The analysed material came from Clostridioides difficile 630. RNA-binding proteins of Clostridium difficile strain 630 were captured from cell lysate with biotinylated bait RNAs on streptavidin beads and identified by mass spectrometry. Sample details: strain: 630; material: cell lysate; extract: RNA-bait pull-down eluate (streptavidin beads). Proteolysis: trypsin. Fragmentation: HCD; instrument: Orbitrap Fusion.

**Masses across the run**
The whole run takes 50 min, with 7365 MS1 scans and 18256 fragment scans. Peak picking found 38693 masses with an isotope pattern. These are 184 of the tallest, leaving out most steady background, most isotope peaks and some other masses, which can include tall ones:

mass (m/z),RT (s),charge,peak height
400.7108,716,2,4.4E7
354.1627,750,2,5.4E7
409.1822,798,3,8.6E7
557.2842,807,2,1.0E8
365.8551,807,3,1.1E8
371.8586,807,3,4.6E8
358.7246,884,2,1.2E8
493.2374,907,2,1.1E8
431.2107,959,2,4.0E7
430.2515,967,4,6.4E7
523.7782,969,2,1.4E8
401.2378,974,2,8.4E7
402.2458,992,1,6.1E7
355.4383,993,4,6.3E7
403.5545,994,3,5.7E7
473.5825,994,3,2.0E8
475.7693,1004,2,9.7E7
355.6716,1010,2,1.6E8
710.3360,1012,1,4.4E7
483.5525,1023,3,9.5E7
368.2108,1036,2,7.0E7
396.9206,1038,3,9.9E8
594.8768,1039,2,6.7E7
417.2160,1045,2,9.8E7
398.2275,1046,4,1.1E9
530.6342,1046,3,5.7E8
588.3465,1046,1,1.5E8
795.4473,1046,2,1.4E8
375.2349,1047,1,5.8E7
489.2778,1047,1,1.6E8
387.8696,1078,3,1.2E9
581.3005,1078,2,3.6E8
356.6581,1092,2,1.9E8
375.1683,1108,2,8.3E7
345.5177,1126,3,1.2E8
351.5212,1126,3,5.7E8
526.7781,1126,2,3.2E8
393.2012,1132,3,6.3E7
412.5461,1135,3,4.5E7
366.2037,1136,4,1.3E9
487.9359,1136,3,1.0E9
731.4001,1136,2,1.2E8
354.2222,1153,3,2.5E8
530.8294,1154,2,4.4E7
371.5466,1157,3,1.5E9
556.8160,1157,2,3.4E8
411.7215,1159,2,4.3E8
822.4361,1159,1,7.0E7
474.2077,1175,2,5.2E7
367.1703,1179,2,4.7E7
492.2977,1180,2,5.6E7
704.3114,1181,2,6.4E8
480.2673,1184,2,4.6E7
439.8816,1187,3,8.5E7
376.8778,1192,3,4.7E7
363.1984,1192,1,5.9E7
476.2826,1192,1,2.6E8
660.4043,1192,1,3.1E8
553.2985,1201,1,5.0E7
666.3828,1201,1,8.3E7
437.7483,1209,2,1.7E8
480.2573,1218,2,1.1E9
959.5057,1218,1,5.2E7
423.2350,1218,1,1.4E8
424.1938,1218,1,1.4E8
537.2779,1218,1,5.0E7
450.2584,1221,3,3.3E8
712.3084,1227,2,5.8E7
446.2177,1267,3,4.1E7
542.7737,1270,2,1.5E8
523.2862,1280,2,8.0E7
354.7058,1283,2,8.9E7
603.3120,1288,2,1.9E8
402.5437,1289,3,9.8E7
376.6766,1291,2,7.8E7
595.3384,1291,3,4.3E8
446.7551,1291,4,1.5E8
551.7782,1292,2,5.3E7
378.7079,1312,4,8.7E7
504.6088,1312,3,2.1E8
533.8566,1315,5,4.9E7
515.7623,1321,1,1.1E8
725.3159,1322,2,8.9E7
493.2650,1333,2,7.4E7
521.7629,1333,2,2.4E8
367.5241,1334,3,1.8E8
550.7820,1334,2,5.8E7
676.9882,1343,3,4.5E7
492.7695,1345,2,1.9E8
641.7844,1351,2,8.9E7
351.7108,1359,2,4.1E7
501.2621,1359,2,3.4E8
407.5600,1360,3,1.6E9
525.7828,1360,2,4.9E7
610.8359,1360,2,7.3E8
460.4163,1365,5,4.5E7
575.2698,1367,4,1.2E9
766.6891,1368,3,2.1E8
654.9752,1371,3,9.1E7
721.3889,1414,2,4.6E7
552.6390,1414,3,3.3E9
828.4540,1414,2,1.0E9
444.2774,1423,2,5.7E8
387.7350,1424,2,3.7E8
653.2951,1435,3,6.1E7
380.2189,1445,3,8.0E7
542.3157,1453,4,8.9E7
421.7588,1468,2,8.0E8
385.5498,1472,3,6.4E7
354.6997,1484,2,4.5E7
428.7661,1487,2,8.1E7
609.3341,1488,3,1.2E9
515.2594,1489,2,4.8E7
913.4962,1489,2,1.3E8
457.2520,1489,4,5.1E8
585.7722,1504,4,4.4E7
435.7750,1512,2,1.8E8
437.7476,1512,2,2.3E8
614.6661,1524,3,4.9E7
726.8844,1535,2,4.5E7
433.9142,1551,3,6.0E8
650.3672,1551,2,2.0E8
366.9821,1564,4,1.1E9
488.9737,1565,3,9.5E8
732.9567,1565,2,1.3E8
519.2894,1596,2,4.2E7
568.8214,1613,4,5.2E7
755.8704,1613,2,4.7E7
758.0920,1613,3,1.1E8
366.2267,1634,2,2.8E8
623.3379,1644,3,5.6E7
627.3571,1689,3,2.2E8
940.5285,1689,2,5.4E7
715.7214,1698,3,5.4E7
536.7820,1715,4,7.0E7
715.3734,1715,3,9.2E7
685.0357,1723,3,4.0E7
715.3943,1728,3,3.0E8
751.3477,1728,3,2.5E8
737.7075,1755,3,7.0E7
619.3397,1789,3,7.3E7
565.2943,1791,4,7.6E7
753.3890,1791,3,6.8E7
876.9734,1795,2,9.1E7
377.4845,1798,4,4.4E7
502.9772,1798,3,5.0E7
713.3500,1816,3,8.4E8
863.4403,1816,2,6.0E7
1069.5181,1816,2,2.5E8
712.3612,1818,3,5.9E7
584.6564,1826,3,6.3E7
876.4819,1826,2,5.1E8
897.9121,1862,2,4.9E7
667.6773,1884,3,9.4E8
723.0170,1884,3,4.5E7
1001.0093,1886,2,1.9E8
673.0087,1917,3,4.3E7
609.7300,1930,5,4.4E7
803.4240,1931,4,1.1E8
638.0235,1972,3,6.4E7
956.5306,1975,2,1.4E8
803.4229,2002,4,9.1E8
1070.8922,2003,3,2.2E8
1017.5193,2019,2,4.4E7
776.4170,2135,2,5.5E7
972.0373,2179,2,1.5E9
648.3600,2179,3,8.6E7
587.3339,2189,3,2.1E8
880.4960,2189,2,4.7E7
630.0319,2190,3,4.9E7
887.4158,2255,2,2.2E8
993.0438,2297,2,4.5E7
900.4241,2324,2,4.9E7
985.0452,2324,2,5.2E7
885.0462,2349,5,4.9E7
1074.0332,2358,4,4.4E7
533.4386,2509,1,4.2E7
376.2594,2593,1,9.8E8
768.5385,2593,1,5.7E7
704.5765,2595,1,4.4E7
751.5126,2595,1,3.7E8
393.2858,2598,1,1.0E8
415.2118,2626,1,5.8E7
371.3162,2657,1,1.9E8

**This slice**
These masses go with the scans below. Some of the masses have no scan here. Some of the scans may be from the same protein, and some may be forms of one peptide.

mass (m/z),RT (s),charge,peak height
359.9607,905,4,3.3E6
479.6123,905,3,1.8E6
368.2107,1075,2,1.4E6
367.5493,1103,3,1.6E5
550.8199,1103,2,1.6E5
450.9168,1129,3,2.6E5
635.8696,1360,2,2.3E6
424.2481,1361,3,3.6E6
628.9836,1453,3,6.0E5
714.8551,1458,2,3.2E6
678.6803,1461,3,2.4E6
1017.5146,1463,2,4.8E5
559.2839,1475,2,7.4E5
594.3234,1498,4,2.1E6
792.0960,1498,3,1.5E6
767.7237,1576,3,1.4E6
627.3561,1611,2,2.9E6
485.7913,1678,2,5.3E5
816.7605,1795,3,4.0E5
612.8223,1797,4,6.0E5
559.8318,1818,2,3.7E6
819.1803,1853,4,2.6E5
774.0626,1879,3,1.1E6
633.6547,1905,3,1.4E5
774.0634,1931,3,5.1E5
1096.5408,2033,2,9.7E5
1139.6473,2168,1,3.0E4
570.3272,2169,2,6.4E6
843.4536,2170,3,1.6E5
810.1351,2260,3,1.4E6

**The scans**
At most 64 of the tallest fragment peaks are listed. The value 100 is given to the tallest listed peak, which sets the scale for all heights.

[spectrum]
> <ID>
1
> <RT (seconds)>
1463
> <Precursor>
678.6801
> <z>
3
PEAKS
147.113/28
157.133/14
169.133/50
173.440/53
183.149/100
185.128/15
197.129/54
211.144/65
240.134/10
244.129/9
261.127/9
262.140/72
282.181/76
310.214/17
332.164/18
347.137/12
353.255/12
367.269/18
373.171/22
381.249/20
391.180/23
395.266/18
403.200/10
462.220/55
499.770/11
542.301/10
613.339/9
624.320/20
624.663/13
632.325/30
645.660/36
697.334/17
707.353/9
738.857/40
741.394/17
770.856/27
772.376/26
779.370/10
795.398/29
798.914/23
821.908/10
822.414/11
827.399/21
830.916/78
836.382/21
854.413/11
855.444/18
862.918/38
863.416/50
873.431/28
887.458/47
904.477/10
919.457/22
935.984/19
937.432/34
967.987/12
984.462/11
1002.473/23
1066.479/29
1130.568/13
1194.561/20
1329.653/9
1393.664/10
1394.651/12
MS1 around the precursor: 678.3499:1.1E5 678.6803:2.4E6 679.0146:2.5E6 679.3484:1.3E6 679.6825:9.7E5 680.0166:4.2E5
Rank 1: VPLAIM[Oxidation]AQKETGM[Oxidation]GIAEDK [secure]
Source protein: Aldehyde-alcohol dehydrogenase (adhE_1, A0AB74Q8D4)
Fragment ions: y1+ 147.113 | y2+ 262.140 | y3+ 391.180 | y4+ 462.220 | y6+ 632.325 | y7+ 779.370 | y8+ 836.382 | y9+ 937.432 | y10+ 1066.479 | y11+ 1194.561 | y13+ 1393.664 | y13++ 697.334 | y14++ 770.856 | y15++ 827.399 | y16++ 862.918 | y17++ 919.457 | y18++ 967.987 | y18+++ 645.660 | b2+ 197.129 | b3+ 310.214 | b4+ 381.249 | y2-H2O+ 244.129 | y3-H2O+ 373.171 | y9-CH4SO+ 873.431 | y10-CH4SO+ 1002.473 | y11-CH4SO+ 1130.568 | y14-CH4SO++ 738.857 | y15-CH4SO++ 795.398 | y16-CH4SO++ 830.916 | y16-NH3++ 854.413 | y17-CH4SO++ 887.458 | y18-CH4SO++ 935.984 | a2+ 169.133 | a4+ 353.255 | internal PLA 282.181 | internal AIM[Oxidation] 332.164 | internal M[Oxidation]AQ 347.137 | internal PLAI 395.266 | internal AIM[Oxidation]A 403.200 | internal PLAIM[Oxidation] 542.301 | internal PLAIM[Oxidation]A 613.339 | y16++ iso1 863.416

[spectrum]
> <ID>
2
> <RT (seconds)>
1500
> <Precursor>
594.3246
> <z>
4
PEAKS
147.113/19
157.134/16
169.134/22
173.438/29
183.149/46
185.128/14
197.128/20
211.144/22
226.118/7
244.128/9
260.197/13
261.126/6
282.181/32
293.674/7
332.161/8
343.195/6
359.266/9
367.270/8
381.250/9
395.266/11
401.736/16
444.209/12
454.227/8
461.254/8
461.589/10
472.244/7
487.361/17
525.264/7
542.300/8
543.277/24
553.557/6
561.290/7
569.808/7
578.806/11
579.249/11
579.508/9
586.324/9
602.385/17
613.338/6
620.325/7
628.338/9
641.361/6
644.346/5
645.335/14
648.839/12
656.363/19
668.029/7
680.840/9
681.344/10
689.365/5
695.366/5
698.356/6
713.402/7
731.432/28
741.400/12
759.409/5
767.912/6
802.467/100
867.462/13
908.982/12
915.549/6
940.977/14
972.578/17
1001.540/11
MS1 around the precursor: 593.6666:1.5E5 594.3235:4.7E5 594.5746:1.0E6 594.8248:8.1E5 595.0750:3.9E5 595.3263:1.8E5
Against scan 1, the neutral mass is about 340.25 Da heavier. The peaks in common include scan 1's b2+, b4+ and y1+. Moved by the same mass, divided by the ion's charge: that scan's y2+ to 602.385 (y5+ here), y3+ to 731.432 (y6+ here), y4+ to 802.467 (y7+ here), y6+ to 972.578 (y9+ here), y13++ to 867.462 (y16++ here).
Rank 1: VPLAIM[Oxidation]AQKETGM[Oxidation]GIAEDKVIK [secure]
Source protein: Aldehyde-alcohol dehydrogenase (adhE_1, A0AB74Q8D4)
Fragment ions: y1+ 147.113 | y2+ 260.197 | y3+ 359.266 | y4+ 487.361 | y5+ 602.385 | y6+ 731.432 | y7+ 802.467 | y7++ 401.736 | y8+ 915.549 | y9+ 972.578 | y14++ 767.912 | y16++ 867.462 | y17++ 940.977 | b2+ 197.128 | b4+ 381.250 | b6+ 641.361 | b12++ 628.338 | y17-CH4SO++ 908.982 | a2+ 169.134 | internal LA-CO 157.134 | internal PL-CO 183.149 | internal LA 185.128 | internal PL 211.144 | internal DK 244.128 | internal IM[Oxidation] 261.126 | internal PLA 282.181 | internal AIM[Oxidation] 332.161 | internal DKV 343.195 | internal PLAI 395.266 | internal AEDK 444.209 | internal EDKV 472.244 | internal PLAIM[Oxidation] 542.300 | internal PLAIM[Oxidation]A 613.338

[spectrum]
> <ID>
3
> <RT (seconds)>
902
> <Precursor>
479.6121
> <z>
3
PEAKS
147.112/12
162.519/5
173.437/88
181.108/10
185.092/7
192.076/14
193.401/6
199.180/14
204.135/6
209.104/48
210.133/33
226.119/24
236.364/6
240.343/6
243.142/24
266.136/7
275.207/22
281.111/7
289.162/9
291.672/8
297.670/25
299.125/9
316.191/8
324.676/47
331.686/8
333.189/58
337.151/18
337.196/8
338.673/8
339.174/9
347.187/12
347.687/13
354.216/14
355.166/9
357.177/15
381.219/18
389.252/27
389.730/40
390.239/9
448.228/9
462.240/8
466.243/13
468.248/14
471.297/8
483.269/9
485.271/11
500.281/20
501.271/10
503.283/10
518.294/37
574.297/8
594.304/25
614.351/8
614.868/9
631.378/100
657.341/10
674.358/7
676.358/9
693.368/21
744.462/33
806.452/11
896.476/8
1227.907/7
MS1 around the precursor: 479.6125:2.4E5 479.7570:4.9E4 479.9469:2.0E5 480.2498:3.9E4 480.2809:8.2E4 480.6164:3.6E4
Rank 1: AHKEQVIIENKK [secure]
Source protein: Aldehyde-alcohol dehydrogenase (adhE_1, A0AB74Q8D4)
Fragment ions: y1+ 147.112 | y2+ 275.207 | y3+ 389.252 | y4+ 518.294 | y5+ 631.378 | y5++ 316.191 | y6+ 744.462 | y10++ 614.868 | b2+ 209.104 | b3+ 337.196 | b4+ 466.243 | b5+ 594.304 | b6+ 693.368 | b6++ 347.187 | b7+ 806.452 | y4-H2O+ 500.281 | y4-NH3+ 501.271 | y5-NH3+ 614.351 | b4-H2O+ 448.228 | b6-NH3++ 338.673 | a2+ 181.108 | internal EQV 357.177 | internal KEQV 485.271

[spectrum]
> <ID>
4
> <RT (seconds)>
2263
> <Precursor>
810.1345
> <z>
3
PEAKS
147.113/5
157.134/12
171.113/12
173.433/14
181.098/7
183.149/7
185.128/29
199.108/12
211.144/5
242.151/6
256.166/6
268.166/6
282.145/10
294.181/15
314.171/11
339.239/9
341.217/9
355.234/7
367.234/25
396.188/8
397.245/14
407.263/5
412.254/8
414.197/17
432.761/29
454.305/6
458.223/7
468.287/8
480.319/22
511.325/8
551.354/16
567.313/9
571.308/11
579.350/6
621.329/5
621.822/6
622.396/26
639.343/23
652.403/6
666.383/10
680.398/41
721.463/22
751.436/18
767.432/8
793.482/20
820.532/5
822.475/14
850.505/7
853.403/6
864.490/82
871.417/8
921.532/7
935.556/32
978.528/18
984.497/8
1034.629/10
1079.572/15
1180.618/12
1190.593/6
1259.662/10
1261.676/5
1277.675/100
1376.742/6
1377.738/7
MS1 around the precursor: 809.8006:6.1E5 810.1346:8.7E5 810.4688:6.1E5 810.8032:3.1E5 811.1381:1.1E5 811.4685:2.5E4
Rank 1: IAEPVGVLSAVIPTTNPTSTAIFK selected as M+2 [probable]
Source protein: a variant or close relative of Aldehyde-alcohol dehydrogenase (adhE_1, A0AB74Q8D4)
Fragment ions: y1+ 147.113 | y2+ 294.181 | y3+ 407.263 | y5+ 579.350 | y7+ 767.432 | y8+ 864.490 | y9+ 978.528 | y10+ 1079.572 | y11+ 1180.618 | y12+ 1277.675 | y12++ 639.343 | b2+ 185.128 | b3+ 314.171 | b6+ 567.313 | b7+ 666.383 | y12-H2O+ 1259.662 | a2+ 157.134 | internal AV 171.113 | internal PT-H2O 181.098 | internal IP-CO 183.149 | internal PT 199.108 | internal IP 211.144 | internal VGV 256.166 | internal PTTN 414.197 | internal PTSTA 458.223 | internal PTSTAI 571.308

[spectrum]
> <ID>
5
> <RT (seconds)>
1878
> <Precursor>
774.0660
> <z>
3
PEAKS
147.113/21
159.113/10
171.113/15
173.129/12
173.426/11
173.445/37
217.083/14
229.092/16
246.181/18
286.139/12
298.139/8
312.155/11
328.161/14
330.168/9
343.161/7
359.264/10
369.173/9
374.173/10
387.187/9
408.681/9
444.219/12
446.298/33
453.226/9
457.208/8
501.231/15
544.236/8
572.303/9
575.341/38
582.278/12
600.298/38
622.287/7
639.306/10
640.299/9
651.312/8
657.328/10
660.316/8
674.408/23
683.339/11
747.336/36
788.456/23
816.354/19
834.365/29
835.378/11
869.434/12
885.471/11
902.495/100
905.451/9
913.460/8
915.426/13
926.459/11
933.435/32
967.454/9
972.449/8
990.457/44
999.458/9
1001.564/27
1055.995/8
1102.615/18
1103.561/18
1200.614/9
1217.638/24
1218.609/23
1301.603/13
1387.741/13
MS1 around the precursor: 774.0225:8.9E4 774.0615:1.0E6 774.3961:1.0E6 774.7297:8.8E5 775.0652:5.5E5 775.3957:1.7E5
Rank 1: KENEVM[Oxidation]SVGLDTVNNVESLVK [probable]
Source protein: Aldehyde-alcohol dehydrogenase (adhE_1, A0AB74Q8D4)
Fragment ions: y1+ 147.113 | y2+ 246.181 | y3+ 359.264 | y4+ 446.298 | y5+ 575.341 | y6+ 674.408 | y7+ 788.456 | y8+ 902.495 | y9+ 1001.564 | y10+ 1102.615 | y11+ 1217.638 | y13+ 1387.741 | b4+ 501.231 | b5+ 600.298 | b6+ 747.336 | b6++ 374.173 | b7+ 834.365 | b8+ 933.435 | b9+ 990.457 | b12++ 660.316 | y8-NH3+ 885.471 | y11-NH3+ 1200.614 | b6-CH4SO+ 683.339 | b7-H2O+ 816.354 | b7-H2O++ 408.681 | b8-CH4SO+ 869.434 | b8-H2O+ 915.426 | b9-CH4SO+ 926.459 | b9-H2O+ 972.449 | b12-H2O+ 1301.603 | b12-H2O++ 651.312 | a5+ 572.303 | internal GL 171.113 | internal DT 217.083 | internal NN 229.092 | internal GLD 286.139 | internal LDT-H2O 312.155 | internal VNN 328.161 | internal LDT 330.168 | internal NEV 343.161 | internal GLDT 387.187 | internal NNVE 457.208

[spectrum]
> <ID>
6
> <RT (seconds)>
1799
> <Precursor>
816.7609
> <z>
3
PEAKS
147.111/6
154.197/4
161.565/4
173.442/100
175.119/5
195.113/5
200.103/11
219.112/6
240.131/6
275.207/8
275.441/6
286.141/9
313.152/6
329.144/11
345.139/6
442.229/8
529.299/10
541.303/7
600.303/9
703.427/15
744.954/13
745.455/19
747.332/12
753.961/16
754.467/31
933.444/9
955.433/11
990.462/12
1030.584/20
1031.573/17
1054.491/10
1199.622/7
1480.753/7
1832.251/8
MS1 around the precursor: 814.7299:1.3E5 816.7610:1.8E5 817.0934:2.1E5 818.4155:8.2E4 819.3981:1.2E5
Against scan 5, this peptide measures about 128.08 Da heavier. Recurring here: scan 5's b5+, b6+, b8+, b9+ and y1+. Shifted by that mass: that scan's y5+ to 703.427 (y6+ here), y8+ to 1030.584 (y9+ here).
Rank 1: KENEVM[Oxidation]SVGLDTVNNVESLVKK [probable]
Source protein: Aldehyde-alcohol dehydrogenase (adhE_1, A0AB74Q8D4)
Fragment ions: y1+ 147.111 | y2+ 275.207 | y6+ 703.427 | y9+ 1030.584 | b5+ 600.303 | b6+ 747.332 | b8+ 933.444 | b9+ 990.462 | b2-H2O+ 240.131 | internal GLD 286.141

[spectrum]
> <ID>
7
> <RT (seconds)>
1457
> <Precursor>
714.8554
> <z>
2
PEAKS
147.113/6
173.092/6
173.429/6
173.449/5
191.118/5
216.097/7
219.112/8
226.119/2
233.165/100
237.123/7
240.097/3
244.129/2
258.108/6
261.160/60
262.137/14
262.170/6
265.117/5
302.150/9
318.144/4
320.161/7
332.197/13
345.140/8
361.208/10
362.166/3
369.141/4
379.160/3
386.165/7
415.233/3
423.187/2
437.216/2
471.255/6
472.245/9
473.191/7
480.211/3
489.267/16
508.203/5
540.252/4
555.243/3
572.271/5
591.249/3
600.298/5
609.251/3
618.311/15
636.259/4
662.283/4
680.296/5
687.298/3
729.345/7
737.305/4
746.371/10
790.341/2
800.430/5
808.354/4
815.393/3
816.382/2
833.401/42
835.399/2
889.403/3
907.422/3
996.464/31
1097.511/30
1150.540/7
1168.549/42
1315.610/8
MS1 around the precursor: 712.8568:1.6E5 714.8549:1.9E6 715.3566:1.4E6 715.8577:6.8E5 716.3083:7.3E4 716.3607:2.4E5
Rank 1: IFATYSQEQVDK [secure]
Source protein: Aldehyde-alcohol dehydrogenase (adhE_1, A0AB74Q8D4)
Fragment ions: y1+ 147.113 | y2+ 262.137 | y3+ 361.208 | y4+ 489.267 | y5+ 618.311 | y6+ 746.371 | y7+ 833.401 | y8+ 996.464 | y9+ 1097.511 | y10+ 1168.549 | y11+ 1315.610 | b2+ 261.160 | b3+ 332.197 | y2-H2O+ 244.129 | y4-H2O+ 471.255 | y4-NH3+ 472.245 | y5-H2O+ 600.298 | y6-NH3+ 729.345 | y7-H2O+ 815.393 | y9-H2O++ 540.252 | b4-H2O+ 415.233 | b10-NH3+ 1150.540 | a2+ 233.165 | internal AT 173.092 | internal FA-CO 191.118 | internal SQ 216.097 | internal FA 219.112 | internal TY-CO 237.123 | internal QE-H2O 240.097 | internal QE 258.108 | internal TY 265.117 | internal FAT-H2O 302.150 | internal FAT 320.161 | internal SQE 345.140 | internal YSQ 379.160 | internal QEQ 386.165 | internal ATYS 423.187 | internal TYSQ 480.211 | internal YSQE 508.203

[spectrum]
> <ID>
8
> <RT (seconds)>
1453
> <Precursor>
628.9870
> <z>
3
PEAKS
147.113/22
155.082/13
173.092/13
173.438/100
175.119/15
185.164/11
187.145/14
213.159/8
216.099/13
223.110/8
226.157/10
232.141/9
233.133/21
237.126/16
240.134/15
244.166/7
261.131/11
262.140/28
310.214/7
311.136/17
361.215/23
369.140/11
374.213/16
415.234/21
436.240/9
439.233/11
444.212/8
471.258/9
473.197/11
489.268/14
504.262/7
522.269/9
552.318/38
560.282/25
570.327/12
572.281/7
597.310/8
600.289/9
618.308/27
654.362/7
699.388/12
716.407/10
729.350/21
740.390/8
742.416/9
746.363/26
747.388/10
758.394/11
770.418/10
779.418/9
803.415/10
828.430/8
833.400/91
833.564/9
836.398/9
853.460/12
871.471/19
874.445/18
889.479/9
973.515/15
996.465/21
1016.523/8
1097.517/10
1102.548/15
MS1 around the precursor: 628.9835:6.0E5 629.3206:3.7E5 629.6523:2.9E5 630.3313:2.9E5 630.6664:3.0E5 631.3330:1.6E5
Relative to scan 7, this peptide measures about 456.24 Da heavier. The peaks in common include that scan's y2+, y3+, y4+, y5+, y6+, y7+, y8+ and y9+.
Rank 1: EAQKIFATYSQEQVDK [probable]
Source protein: Aldehyde-alcohol dehydrogenase (adhE_1, A0AB74Q8D4)
Fragment ions: y1+ 147.113 | y2+ 262.140 | y3+ 361.215 | y4+ 489.268 | y5+ 618.308 | y6+ 746.363 | y7+ 833.400 | y8+ 996.465 | y9+ 1097.517 | b5+ 570.327 | b8+ 889.479 | y4-H2O+ 471.258 | y6-NH3+ 729.350 | b3-H2O+ 311.136 | b4-H2O+ 439.233 | b5-H2O+ 552.318 | b6-H2O+ 699.388 | b7-H2O+ 770.418 | b8-H2O+ 871.471 | b8-H2O++ 436.240 | a2+ 173.092 | internal SQ 216.099 | internal SQEQ 473.197

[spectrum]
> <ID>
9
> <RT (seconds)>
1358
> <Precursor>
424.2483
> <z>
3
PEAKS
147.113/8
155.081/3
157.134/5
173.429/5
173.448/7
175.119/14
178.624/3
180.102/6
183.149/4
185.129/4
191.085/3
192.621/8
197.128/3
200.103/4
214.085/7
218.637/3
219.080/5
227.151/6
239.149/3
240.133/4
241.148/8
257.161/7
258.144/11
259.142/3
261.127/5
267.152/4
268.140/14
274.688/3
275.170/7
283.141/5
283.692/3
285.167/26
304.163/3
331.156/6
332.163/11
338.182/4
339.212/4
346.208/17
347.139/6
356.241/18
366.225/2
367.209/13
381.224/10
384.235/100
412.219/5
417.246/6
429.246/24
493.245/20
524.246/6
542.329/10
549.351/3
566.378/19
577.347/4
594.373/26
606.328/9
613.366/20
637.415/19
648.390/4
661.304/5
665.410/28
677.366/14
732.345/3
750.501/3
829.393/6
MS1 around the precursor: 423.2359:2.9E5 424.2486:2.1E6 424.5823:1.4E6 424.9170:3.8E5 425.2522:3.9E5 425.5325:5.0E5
Rank 1: QRVPLAIM[Oxidation]AQK [secure]
Source protein: Aldehyde-alcohol dehydrogenase (adhE_1, A0AB74Q8D4)
Fragment ions: y1+ 147.113 | y2+ 275.170 | y3+ 346.208 | y4+ 493.245 | y5+ 606.328 | y6+ 677.366 | b2+ 285.167 | b3+ 384.235 | b3++ 192.621 | b4++ 241.148 | b5+ 594.373 | b6+ 665.410 | y2-H2O+ 257.161 | y2-NH3+ 258.144 | y4-CH4SO+ 429.246 | y5-CH4SO+ 542.329 | y6-CH4SO+ 613.366 | b2-NH3+ 268.140 | b3-H2O+ 366.225 | b3-NH3+ 367.209 | b5-NH3+ 577.347 | a3+ 356.241 | a5+ 566.378 | a6+ 637.415 | internal LA-CO 157.134 | internal LA 185.129 | internal M[Oxidation]A-CO 191.085 | internal VP 197.128 | internal AQ 200.103 | internal M[Oxidation]A 219.080 | internal IM[Oxidation] 261.127 | internal AIM[Oxidation] 332.163 | internal M[Oxidation]AQ 347.139
Looks chimeric with: FFM[Oxidation]PAHGEYR, 3+, precursor 424.19. Ions: y1+ 175.119 | y2+ 338.182 | y4+ 524.246 | y5+ 661.304 | y6+ 732.345 | y7+ 829.393

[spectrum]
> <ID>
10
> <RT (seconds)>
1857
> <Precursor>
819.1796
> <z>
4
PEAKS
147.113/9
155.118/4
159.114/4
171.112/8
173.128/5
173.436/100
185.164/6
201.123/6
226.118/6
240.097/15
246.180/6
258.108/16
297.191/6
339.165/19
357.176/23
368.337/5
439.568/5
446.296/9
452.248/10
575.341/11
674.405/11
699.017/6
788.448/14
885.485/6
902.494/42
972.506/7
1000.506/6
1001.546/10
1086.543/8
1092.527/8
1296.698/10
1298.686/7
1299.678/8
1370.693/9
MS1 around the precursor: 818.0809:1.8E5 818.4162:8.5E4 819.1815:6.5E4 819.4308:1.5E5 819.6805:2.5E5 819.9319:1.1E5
Relative to scan 5, the neutral mass is about 953.51 Da heavier. Shared peaks include that scan's y1+, y2+, y4+, y5+, y6+, y7+ and y8+.
Rank 1: EQVIIENKKENEVM[Oxidation]SVGLDTVNNVESLVK [probable]
Source protein: Aldehyde-alcohol dehydrogenase (adhE_1, A0AB74Q8D4)
Fragment ions: y1+ 147.113 | y2+ 246.180 | y4+ 446.296 | y5+ 575.341 | y6+ 674.405 | y7+ 788.448 | y8+ 902.494 | b2+ 258.108 | b3+ 357.176 | b19++ 1086.543 | b2-H2O+ 240.097 | b3-H2O+ 339.165 | b4-H2O+ 452.248 | internal GL 171.112 | internal TV-CO 173.128 | internal TV 201.123

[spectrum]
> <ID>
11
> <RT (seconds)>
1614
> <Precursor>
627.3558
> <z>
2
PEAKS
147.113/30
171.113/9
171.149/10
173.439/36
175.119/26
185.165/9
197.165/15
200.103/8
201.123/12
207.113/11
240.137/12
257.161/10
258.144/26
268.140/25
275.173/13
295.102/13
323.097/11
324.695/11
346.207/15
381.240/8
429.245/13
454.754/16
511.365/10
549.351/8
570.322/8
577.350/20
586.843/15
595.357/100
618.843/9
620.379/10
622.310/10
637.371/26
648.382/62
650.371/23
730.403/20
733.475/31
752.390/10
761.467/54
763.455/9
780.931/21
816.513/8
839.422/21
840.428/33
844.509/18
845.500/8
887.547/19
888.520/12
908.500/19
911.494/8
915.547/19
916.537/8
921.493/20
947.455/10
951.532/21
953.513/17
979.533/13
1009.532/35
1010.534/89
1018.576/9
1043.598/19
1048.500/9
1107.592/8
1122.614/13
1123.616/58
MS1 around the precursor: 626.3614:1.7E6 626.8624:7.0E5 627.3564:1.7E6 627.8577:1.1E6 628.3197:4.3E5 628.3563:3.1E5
Against scan 9, this peptide measures about 17.03 Da lighter. The peaks in common include that scan's y1+, y2+ and y3+. Shifted by that mass: that scan's b2+ to 268.140, b5+ to 577.350, b6+ to 648.382.
Rank 1: [Gln->pyro-Glu]-QRVPLAIM[Oxidation]AQK [secure]
Source protein: Aldehyde-alcohol dehydrogenase (adhE_1, A0AB74Q8D4)
Fragment ions: y1+ 147.113 | y2+ 275.173 | y3+ 346.207 | b2+ 268.140 | b5+ 577.350 | b6+ 648.382 | b6++ 324.695 | b7+ 761.467 | b7++ 381.240 | b8+ 908.500 | b8++ 454.754 | b9+ 979.533 | b10+ 1107.592 | y2-H2O+ 257.161 | y2-NH3+ 258.144 | y4-CH4SO+ 429.245 | b8-CH4SO+ 844.509 | b10-CH4SO+ 1043.598 | a5+ 549.351 | a7+ 733.475 | precursor-CH4SO++ 595.357 | precursor-NH3++ 618.843

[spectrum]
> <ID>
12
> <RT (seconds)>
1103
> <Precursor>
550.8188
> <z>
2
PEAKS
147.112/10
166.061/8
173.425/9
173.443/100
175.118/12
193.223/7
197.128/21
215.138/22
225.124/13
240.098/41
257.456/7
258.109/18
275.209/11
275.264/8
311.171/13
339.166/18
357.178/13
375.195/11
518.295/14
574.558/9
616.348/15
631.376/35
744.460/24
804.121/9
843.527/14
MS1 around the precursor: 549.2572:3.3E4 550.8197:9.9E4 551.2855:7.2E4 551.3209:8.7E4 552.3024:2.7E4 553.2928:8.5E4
Compared with scan 3, this peptide measures about 336.19 Da lighter. The peaks in common include scan 3's y1+, y2+, y4+, y5+ and y6+. Moved by the same mass: scan 3's b5+ to 258.109 (b2+ here), b6+ to 357.178 (b3+ here).
Rank 1: EQVIIENKK [secure]
Source protein: Aldehyde-alcohol dehydrogenase (adhE_1, A0AB74Q8D4)
Fragment ions: y1+ 147.112 | y2+ 275.209 | y4+ 518.295 | y5+ 631.376 | y6+ 744.460 | y7+ 843.527 | b2+ 258.109 | b3+ 357.178 | b2-H2O+ 240.098 | b3-H2O+ 339.166

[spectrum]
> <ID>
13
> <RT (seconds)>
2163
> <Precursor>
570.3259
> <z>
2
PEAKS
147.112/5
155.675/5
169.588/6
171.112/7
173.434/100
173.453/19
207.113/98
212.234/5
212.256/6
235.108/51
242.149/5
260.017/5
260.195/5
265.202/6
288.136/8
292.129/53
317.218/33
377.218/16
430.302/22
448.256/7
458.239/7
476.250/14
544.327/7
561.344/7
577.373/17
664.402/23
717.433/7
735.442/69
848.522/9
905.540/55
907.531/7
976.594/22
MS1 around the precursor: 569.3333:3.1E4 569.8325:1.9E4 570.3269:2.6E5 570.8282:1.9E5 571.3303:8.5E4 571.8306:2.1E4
Rank 1: YAGIASFLGLK [secure]
Source protein: a variant or close relative of Aldehyde-alcohol dehydrogenase (adhE_1, A0AB74Q8D4)
Fragment ions: y1+ 147.112 | y2+ 260.195 | y3+ 317.218 | y4+ 430.302 | y5+ 577.373 | y6+ 664.402 | y7+ 735.442 | y8+ 848.522 | y9+ 905.540 | y10+ 976.594 | b2+ 235.108 | b3+ 292.129 | b5+ 476.250 | y7-H2O+ 717.433 | b5-H2O+ 458.239 | a2+ 207.113 | a5+ 448.256 | internal GI 171.112 | internal AGI 242.149

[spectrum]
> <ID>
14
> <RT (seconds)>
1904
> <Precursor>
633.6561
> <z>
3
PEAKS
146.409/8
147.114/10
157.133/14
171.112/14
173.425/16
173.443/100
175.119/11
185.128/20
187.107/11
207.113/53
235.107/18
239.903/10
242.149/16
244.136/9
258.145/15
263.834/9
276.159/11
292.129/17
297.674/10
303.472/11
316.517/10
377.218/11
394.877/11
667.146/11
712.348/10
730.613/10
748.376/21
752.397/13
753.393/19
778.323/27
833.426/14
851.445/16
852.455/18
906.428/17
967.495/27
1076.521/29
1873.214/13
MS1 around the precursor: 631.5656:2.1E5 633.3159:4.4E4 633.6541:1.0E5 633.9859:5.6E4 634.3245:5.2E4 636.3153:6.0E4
Compared with scan 13, the neutral mass is about 759.31 Da heavier. Recurring here: scan 13's b2+, b3+ and y1+. Shifted by that mass: scan 13's y3+ to 1076.521 (y10+ here).
Rank 1: YAGIASFLGLKGNSDEEK [probable]
Source protein: a variant or close relative of Aldehyde-alcohol dehydrogenase (adhE_1, A0AB74Q8D4)
Fragment ions: y1+ 147.114 | y2+ 276.159 | y7+ 778.323 | y8+ 906.428 | y10+ 1076.521 | y13++ 712.348 | b2+ 235.107 | b3+ 292.129 | y2-H2O+ 258.145 | a2+ 207.113 | internal AGI 242.149

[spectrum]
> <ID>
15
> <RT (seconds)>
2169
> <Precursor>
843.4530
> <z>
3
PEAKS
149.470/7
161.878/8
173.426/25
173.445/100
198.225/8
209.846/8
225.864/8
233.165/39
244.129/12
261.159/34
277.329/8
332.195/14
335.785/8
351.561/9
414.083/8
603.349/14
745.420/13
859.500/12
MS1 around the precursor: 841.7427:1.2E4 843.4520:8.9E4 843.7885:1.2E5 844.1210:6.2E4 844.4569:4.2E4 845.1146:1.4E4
Rank 1: IFATYSQEQVDKIFLAASLAANK [uncertain]
Source protein: Aldehyde-alcohol dehydrogenase (adhE_1, A0AB74Q8D4), if the peptide is right
Fragment ions: y6+ 603.349 | y8+ 745.420 | b2+ 261.159 | b3+ 332.195 | y2-NH3+ 244.129 | a2+ 233.165

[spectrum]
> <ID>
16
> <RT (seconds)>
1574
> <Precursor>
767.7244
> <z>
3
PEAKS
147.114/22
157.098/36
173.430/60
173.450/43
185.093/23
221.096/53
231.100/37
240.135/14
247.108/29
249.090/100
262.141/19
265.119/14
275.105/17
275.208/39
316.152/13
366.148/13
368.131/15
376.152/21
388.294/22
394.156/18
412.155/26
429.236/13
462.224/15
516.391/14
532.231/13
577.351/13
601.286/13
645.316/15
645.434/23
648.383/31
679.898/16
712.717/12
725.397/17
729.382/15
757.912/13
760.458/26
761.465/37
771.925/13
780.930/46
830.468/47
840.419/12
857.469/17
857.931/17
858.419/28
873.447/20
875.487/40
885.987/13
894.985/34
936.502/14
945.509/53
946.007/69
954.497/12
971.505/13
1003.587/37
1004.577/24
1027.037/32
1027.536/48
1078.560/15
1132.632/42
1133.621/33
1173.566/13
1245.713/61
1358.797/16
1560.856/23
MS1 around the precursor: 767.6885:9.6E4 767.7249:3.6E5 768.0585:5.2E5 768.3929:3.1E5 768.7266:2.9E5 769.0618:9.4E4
Compared with scan 11, this peptide measures about 1047.45 Da heavier. Shared peaks include scan 11's b5+, b6+, b7+ and y1+.
Rank 1: [Gln->pyro-Glu]-QRVPLAIM[Oxidation]AQKETGM[Oxidation]GIAEDK [uncertain]
Source protein: Aldehyde-alcohol dehydrogenase (adhE_1, A0AB74Q8D4), if the peptide is right
Fragment ions: y1+ 147.114 | y2+ 262.141 | y4+ 462.224 | b5+ 577.351 | b6+ 648.383 | b7+ 761.465

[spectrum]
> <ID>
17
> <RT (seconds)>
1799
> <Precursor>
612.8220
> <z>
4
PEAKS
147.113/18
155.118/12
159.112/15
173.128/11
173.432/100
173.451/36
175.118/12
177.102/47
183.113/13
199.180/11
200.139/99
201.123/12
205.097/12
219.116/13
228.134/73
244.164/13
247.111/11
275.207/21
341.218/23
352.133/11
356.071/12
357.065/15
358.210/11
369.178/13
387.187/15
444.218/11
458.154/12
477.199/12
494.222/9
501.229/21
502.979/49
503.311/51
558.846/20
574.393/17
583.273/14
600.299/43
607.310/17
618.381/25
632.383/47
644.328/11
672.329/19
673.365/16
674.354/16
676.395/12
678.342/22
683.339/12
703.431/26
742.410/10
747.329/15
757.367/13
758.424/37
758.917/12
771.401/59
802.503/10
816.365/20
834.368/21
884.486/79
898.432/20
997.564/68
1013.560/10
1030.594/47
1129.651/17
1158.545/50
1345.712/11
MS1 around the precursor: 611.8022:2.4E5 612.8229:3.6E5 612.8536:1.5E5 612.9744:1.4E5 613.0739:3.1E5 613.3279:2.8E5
Same neutral mass as scan 6, in a different charge state and at about the same time. Shared peaks include that scan's b5+, b6+, y1+, y2+, y6+ and y9+.
Rank 1: KENEVM[Oxidation]SVGLDTVNNVESLVKK [secure]
Source protein: Aldehyde-alcohol dehydrogenase (adhE_1, A0AB74Q8D4)
Fragment ions: y1+ 147.113 | y2+ 275.207 | y5+ 574.393 | y6+ 703.431 | y7+ 802.503 | y9+ 1030.594 | y10+ 1129.651 | y12+ 1345.712 | y12++ 673.365 | y14++ 758.424 | b4+ 501.229 | b5+ 600.299 | b6+ 747.329 | b7+ 834.368 | y9-NH3+ 1013.560 | b5-NH3+ 583.273 | b6-CH4SO+ 683.339 | b7-H2O+ 816.365 | internal GLDT 387.187

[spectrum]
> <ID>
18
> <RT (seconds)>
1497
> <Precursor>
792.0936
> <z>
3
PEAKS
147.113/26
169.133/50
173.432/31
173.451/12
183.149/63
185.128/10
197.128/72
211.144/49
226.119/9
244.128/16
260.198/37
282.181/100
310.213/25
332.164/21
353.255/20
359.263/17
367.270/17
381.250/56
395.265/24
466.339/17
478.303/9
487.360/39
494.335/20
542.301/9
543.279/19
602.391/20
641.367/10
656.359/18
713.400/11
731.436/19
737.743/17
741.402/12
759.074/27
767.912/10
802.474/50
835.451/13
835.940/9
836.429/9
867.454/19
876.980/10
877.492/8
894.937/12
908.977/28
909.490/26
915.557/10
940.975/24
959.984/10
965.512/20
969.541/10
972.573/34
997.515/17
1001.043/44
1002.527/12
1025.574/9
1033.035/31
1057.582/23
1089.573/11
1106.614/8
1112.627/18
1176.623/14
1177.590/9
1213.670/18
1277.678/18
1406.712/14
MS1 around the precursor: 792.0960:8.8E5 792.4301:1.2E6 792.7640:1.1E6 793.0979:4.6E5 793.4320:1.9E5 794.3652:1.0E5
The same neutral mass as scan 2, at another charge and at about the same time. The peaks in common include that scan's y5+, y6+, y7+, y8+, y9+, y14++, y16++ and y17++.
Rank 1: VPLAIM[Oxidation]AQKETGM[Oxidation]GIAEDKVIK [secure]
Source protein: Aldehyde-alcohol dehydrogenase (adhE_1, A0AB74Q8D4)
Fragment ions: y1+ 147.113 | y2+ 260.198 | y3+ 359.263 | y4+ 487.360 | y5+ 602.391 | y6+ 731.436 | y7+ 802.474 | y8+ 915.557 | y9+ 972.573 | y11+ 1176.623 | y12+ 1277.678 | y13+ 1406.712 | y14++ 767.912 | y16++ 867.454 | y17++ 940.975 | y18++ 997.515 | y19++ 1033.035 | y20++ 1089.573 | y21+++ 759.074 | b2+ 197.128 | b3+ 310.213 | b4+ 381.250 | b5+ 494.335 | b6+ 641.367 | y11-CH4SO+ 1112.627 | y17-CH4SO++ 908.977 | y19-CH4SO++ 1001.043 | y20-CH4SO++ 1057.582 | a2+ 169.133 | a4+ 353.255 | a5+ 466.339 | internal PL-CO 183.149 | internal LA 185.128 | internal PL 211.144 | internal DK 244.128 | internal PLA 282.181 | internal AIM[Oxidation] 332.164 | internal PLAI 395.265 | internal PLAIM[Oxidation] 542.301

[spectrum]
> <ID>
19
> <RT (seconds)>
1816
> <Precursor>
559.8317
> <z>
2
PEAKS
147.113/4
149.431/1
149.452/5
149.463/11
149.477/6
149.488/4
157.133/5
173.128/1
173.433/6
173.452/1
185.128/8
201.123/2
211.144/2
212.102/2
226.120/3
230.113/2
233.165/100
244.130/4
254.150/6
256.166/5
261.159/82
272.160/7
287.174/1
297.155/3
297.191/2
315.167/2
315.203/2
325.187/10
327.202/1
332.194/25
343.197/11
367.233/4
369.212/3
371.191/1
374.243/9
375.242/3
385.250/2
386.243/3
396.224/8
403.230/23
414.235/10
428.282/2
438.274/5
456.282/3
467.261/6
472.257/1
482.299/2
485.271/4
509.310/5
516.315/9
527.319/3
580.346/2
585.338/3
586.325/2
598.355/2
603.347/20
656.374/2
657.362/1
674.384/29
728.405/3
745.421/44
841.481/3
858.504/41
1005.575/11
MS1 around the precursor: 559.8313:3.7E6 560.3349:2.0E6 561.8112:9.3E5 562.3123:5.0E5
Rank 1: IFLAASLAANK [secure]
Source protein: Aldehyde-alcohol dehydrogenase (adhE_1, A0AB74Q8D4)
Fragment ions: y1+ 147.113 | y3+ 332.194 | y4+ 403.230 | y7+ 674.384 | y8+ 745.421 | y10+ 1005.575 | b2+ 261.159 | b3+ 374.243 | b5+ 516.315 | b6+ 603.347 | b9+ 858.504 | y2-NH3+ 244.130 | y3-NH3+ 315.167 | y6-NH3+ 586.325 | y7-H2O+ 656.374 | y7-NH3+ 657.362 | y9-NH3+ 841.481 | b6-H2O+ 585.338 | a2+ 233.165 | internal LA-CO 157.133 | internal SL-CO 173.128 | internal LA 185.128 | internal SL 201.123 | internal AAS-H2O 212.102 | internal AAS 230.113 | internal ASL-H2O 254.150 | internal LAA 256.166 | internal ASL 272.160 | internal LAAS 343.197

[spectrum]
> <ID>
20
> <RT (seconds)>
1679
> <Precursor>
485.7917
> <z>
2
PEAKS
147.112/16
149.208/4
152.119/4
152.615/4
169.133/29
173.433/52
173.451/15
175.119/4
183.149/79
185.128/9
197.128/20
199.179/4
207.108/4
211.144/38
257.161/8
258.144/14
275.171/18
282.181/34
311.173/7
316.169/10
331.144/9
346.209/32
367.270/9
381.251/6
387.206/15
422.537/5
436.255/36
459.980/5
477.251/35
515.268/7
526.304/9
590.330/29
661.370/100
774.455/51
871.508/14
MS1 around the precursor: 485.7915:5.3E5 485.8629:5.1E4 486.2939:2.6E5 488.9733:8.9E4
Against scan 9, this peptide measures about 300.15 Da lighter. The peaks in common include that scan's y1+, y2+ and y3+.
Rank 1: VPLAIMAQK [secure]
Source protein: Aldehyde-alcohol dehydrogenase (adhE_1, A0AB74Q8D4)
Fragment ions: y1+ 147.112 | y2+ 275.171 | y3+ 346.209 | y4+ 477.251 | y5+ 590.330 | y6+ 661.370 | y7+ 774.455 | y8+ 871.508 | y8++ 436.255 | b2+ 197.128 | b4+ 381.251 | y2-H2O+ 257.161 | y2-NH3+ 258.144 | a2+ 169.133 | internal PL-CO 183.149 | internal LA 185.128 | internal PL 211.144 | internal PLA 282.181 | internal AIM 316.169 | internal MAQ 331.144 | internal AIMA 387.206 | internal PLAIM 526.304

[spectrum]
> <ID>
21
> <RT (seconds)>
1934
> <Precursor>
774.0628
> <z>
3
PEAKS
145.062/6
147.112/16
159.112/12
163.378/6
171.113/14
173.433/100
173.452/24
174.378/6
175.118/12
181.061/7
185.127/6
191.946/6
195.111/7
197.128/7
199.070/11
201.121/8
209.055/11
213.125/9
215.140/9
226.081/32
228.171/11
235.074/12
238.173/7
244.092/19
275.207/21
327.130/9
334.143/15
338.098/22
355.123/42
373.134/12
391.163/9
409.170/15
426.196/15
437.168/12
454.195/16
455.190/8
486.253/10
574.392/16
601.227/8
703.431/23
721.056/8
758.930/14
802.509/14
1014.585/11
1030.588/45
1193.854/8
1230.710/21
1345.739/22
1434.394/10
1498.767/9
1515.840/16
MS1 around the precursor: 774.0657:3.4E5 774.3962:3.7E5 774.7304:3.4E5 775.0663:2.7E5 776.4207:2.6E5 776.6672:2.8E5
Against scan 17, the neutral mass is about 128.09 Da lighter. The peaks in common include scan 17's y1+, y2+, y5+, y6+, y7+, y9+ and y12+. Moved by the same mass: that scan's b4+ to 373.134 (b3+ here).
Rank 1: ENEVM[Oxidation]SVGLDTVNNVESLVKK [secure]
Source protein: Aldehyde-alcohol dehydrogenase (adhE_1, A0AB74Q8D4)
Fragment ions: y1+ 147.112 | y2+ 275.207 | y5+ 574.392 | y6+ 703.431 | y7+ 802.509 | y9+ 1030.588 | y11+ 1230.710 | y12+ 1345.739 | y14+ 1515.840 | b2+ 244.092 | b3+ 373.134 | b2-H2O+ 226.081 | b3-H2O+ 355.123 | b4-H2O+ 454.195 | b5-H2O+ 601.227 | internal GL 171.113 | internal TV 201.121 | internal VK 228.171 | internal M[Oxidation]S 235.074 | internal VM[Oxidation]S 334.143 | internal M[Oxidation]SVG 391.163

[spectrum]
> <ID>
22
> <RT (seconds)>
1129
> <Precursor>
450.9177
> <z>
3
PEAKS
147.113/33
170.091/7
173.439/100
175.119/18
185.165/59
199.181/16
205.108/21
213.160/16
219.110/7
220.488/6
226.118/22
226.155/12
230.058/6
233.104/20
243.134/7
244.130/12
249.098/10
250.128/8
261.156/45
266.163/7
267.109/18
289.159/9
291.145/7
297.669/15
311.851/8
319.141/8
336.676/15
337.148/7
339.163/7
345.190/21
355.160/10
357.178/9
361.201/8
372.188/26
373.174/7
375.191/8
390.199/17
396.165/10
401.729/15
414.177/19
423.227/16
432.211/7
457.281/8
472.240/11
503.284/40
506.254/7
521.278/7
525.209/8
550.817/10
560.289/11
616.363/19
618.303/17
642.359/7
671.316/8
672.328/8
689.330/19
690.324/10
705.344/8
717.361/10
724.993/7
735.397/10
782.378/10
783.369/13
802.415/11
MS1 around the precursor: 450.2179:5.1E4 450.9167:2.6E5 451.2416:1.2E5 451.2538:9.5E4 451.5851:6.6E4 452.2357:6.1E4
Rank 1: [Acetyl]-AHKEQVIIENK [secure]
Source protein: Aldehyde-alcohol dehydrogenase (adhE_1, A0AB74Q8D4)
Fragment ions: y1+ 147.113 | y2+ 261.156 | y3+ 390.199 | y4+ 503.284 | y5+ 616.363 | y9++ 550.817 | y2-NH3+ 244.130 | y3-H2O+ 372.188 | y3-NH3+ 373.174 | b2-H2O+ 233.104 | b3-H2O+ 361.201 | b5-H2O+ 618.303 | b6-H2O+ 717.361 | internal EQV-H2O 339.163 | internal EQV 357.178

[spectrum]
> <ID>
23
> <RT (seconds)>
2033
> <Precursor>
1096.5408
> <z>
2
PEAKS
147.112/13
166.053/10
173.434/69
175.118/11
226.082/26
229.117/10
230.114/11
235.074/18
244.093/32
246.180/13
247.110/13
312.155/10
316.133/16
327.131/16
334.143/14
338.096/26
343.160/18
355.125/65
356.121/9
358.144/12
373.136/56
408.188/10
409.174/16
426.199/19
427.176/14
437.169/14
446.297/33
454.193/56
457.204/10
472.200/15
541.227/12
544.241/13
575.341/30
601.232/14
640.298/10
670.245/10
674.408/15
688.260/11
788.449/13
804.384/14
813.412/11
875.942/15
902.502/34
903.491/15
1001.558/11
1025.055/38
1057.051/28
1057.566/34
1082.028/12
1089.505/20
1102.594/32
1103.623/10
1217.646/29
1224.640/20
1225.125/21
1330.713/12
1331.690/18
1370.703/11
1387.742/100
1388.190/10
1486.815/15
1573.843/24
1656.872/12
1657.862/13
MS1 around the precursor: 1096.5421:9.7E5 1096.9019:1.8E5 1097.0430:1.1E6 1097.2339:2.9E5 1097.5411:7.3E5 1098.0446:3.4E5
Compared with scan 21, this peptide measures about 128.10 Da lighter. Shared peaks include scan 21's b2+, b3+ and y1+. Moved by the same mass: scan 21's y5+ to 446.297 (y4+ here), y6+ to 575.341 (y5+ here), y7+ to 674.408 (y6+ here), y9+ to 902.502 (y8+ here), y11+ to 1102.594 (y10+ here).
Rank 1: ENEVM[Oxidation]SVGLDTVNNVESLVK [secure]
Source protein: Aldehyde-alcohol dehydrogenase (adhE_1, A0AB74Q8D4)
Fragment ions: y1+ 147.112 | y2+ 246.180 | y4+ 446.297 | y5+ 575.341 | y6+ 674.408 | y7+ 788.449 | y8+ 902.502 | y9+ 1001.558 | y10+ 1102.594 | y11+ 1217.646 | y12+ 1330.713 | y13+ 1387.742 | y14+ 1486.815 | y15+ 1573.843 | b2+ 244.093 | b3+ 373.136 | b4+ 472.200 | y13-NH3+ 1370.703 | y16-CH4SO+ 1656.872 | b2-H2O+ 226.082 | b3-H2O+ 355.125 | b4-H2O+ 454.193 | b5-H2O+ 601.232 | b6-H2O+ 688.260 | internal EV 229.117 | internal M[Oxidation]S 235.074 | internal VM[Oxidation] 247.110 | internal VM[Oxidation]S-H2O 316.133 | internal VM[Oxidation]S 334.143 | internal NEV 343.160 | internal NNVE 457.204 | y16-CH4SO+ iso1 1657.862

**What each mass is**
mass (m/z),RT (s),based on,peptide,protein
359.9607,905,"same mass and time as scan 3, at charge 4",AHKEQVIIENKK,Aldehyde-alcohol dehydrogenase (A0AB74Q8D4)
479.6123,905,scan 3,AHKEQVIIENKK,Aldehyde-alcohol dehydrogenase (A0AB74Q8D4)
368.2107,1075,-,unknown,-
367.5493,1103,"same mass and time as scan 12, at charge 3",EQVIIENKK,Aldehyde-alcohol dehydrogenase (A0AB74Q8D4)
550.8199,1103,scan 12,EQVIIENKK,Aldehyde-alcohol dehydrogenase (A0AB74Q8D4)
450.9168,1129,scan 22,[Acetyl]-AHKEQVIIENK,Aldehyde-alcohol dehydrogenase (A0AB74Q8D4)
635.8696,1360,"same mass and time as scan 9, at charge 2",QRVPLAIM[Oxidation]AQK,Aldehyde-alcohol dehydrogenase (A0AB74Q8D4)
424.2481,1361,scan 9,QRVPLAIM[Oxidation]AQK,Aldehyde-alcohol dehydrogenase (A0AB74Q8D4)
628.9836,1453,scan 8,EAQKIFATYSQEQVDK,Aldehyde-alcohol dehydrogenase (A0AB74Q8D4)
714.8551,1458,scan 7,IFATYSQEQVDK,Aldehyde-alcohol dehydrogenase (A0AB74Q8D4)
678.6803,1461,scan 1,VPLAIM[Oxidation]AQKETGM[Oxidation]GIAEDK,Aldehyde-alcohol dehydrogenase (A0AB74Q8D4)
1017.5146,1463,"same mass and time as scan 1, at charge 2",VPLAIM[Oxidation]AQKETGM[Oxidation]GIAEDK,Aldehyde-alcohol dehydrogenase (A0AB74Q8D4)
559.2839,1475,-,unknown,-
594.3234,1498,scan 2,VPLAIM[Oxidation]AQKETGM[Oxidation]GIAEDKVIK,Aldehyde-alcohol dehydrogenase (A0AB74Q8D4)
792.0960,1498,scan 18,VPLAIM[Oxidation]AQKETGM[Oxidation]GIAEDKVIK,Aldehyde-alcohol dehydrogenase (A0AB74Q8D4)
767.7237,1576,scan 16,[Gln->pyro-Glu]-QRVPLAIM[Oxidation]AQKETGM[Oxidation]GIAEDK (uncertain),"Aldehyde-alcohol dehydrogenase (A0AB74Q8D4), if the peptide is right"
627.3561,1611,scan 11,[Gln->pyro-Glu]-QRVPLAIM[Oxidation]AQK,Aldehyde-alcohol dehydrogenase (A0AB74Q8D4)
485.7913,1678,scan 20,VPLAIMAQK,Aldehyde-alcohol dehydrogenase (A0AB74Q8D4)
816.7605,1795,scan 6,KENEVM[Oxidation]SVGLDTVNNVESLVKK,Aldehyde-alcohol dehydrogenase (A0AB74Q8D4)
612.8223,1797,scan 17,KENEVM[Oxidation]SVGLDTVNNVESLVKK,Aldehyde-alcohol dehydrogenase (A0AB74Q8D4)
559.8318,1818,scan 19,IFLAASLAANK,Aldehyde-alcohol dehydrogenase (A0AB74Q8D4)
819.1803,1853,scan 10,EQVIIENKKENEVM[Oxidation]SVGLDTVNNVESLVK,Aldehyde-alcohol dehydrogenase (A0AB74Q8D4)
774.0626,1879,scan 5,KENEVM[Oxidation]SVGLDTVNNVESLVK,Aldehyde-alcohol dehydrogenase (A0AB74Q8D4)
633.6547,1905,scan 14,YAGIASFLGLKGNSDEEK,a variant or close relative of Aldehyde-alcohol dehydrogenase (A0AB74Q8D4)
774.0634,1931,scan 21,ENEVM[Oxidation]SVGLDTVNNVESLVKK,Aldehyde-alcohol dehydrogenase (A0AB74Q8D4)
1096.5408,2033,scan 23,ENEVM[Oxidation]SVGLDTVNNVESLVK,Aldehyde-alcohol dehydrogenase (A0AB74Q8D4)
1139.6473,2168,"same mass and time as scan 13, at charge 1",YAGIASFLGLK,a variant or close relative of Aldehyde-alcohol dehydrogenase (A0AB74Q8D4)
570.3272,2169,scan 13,YAGIASFLGLK,a variant or close relative of Aldehyde-alcohol dehydrogenase (A0AB74Q8D4)
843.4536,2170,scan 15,IFATYSQEQVDKIFLAASLAANK (uncertain),"Aldehyde-alcohol dehydrogenase (A0AB74Q8D4), if the peptide is right"
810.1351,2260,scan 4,IAEPVGVLSAVIPTTNPTSTAIFK selected as M+2,a variant or close relative of Aldehyde-alcohol dehydrogenase (A0AB74Q8D4)

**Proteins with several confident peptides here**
- Scans 1, 2, 3, 4, 5, 6, 7, 8, 9, 10, 11, 12, 13, 14, 17, 18, 19, 20, 21, 22 and 23: 18 peptides of Aldehyde-alcohol dehydrogenase (adhE_1, A0AB74Q8D4) or of its close relatives. Scans 15 and 16 may belong here too.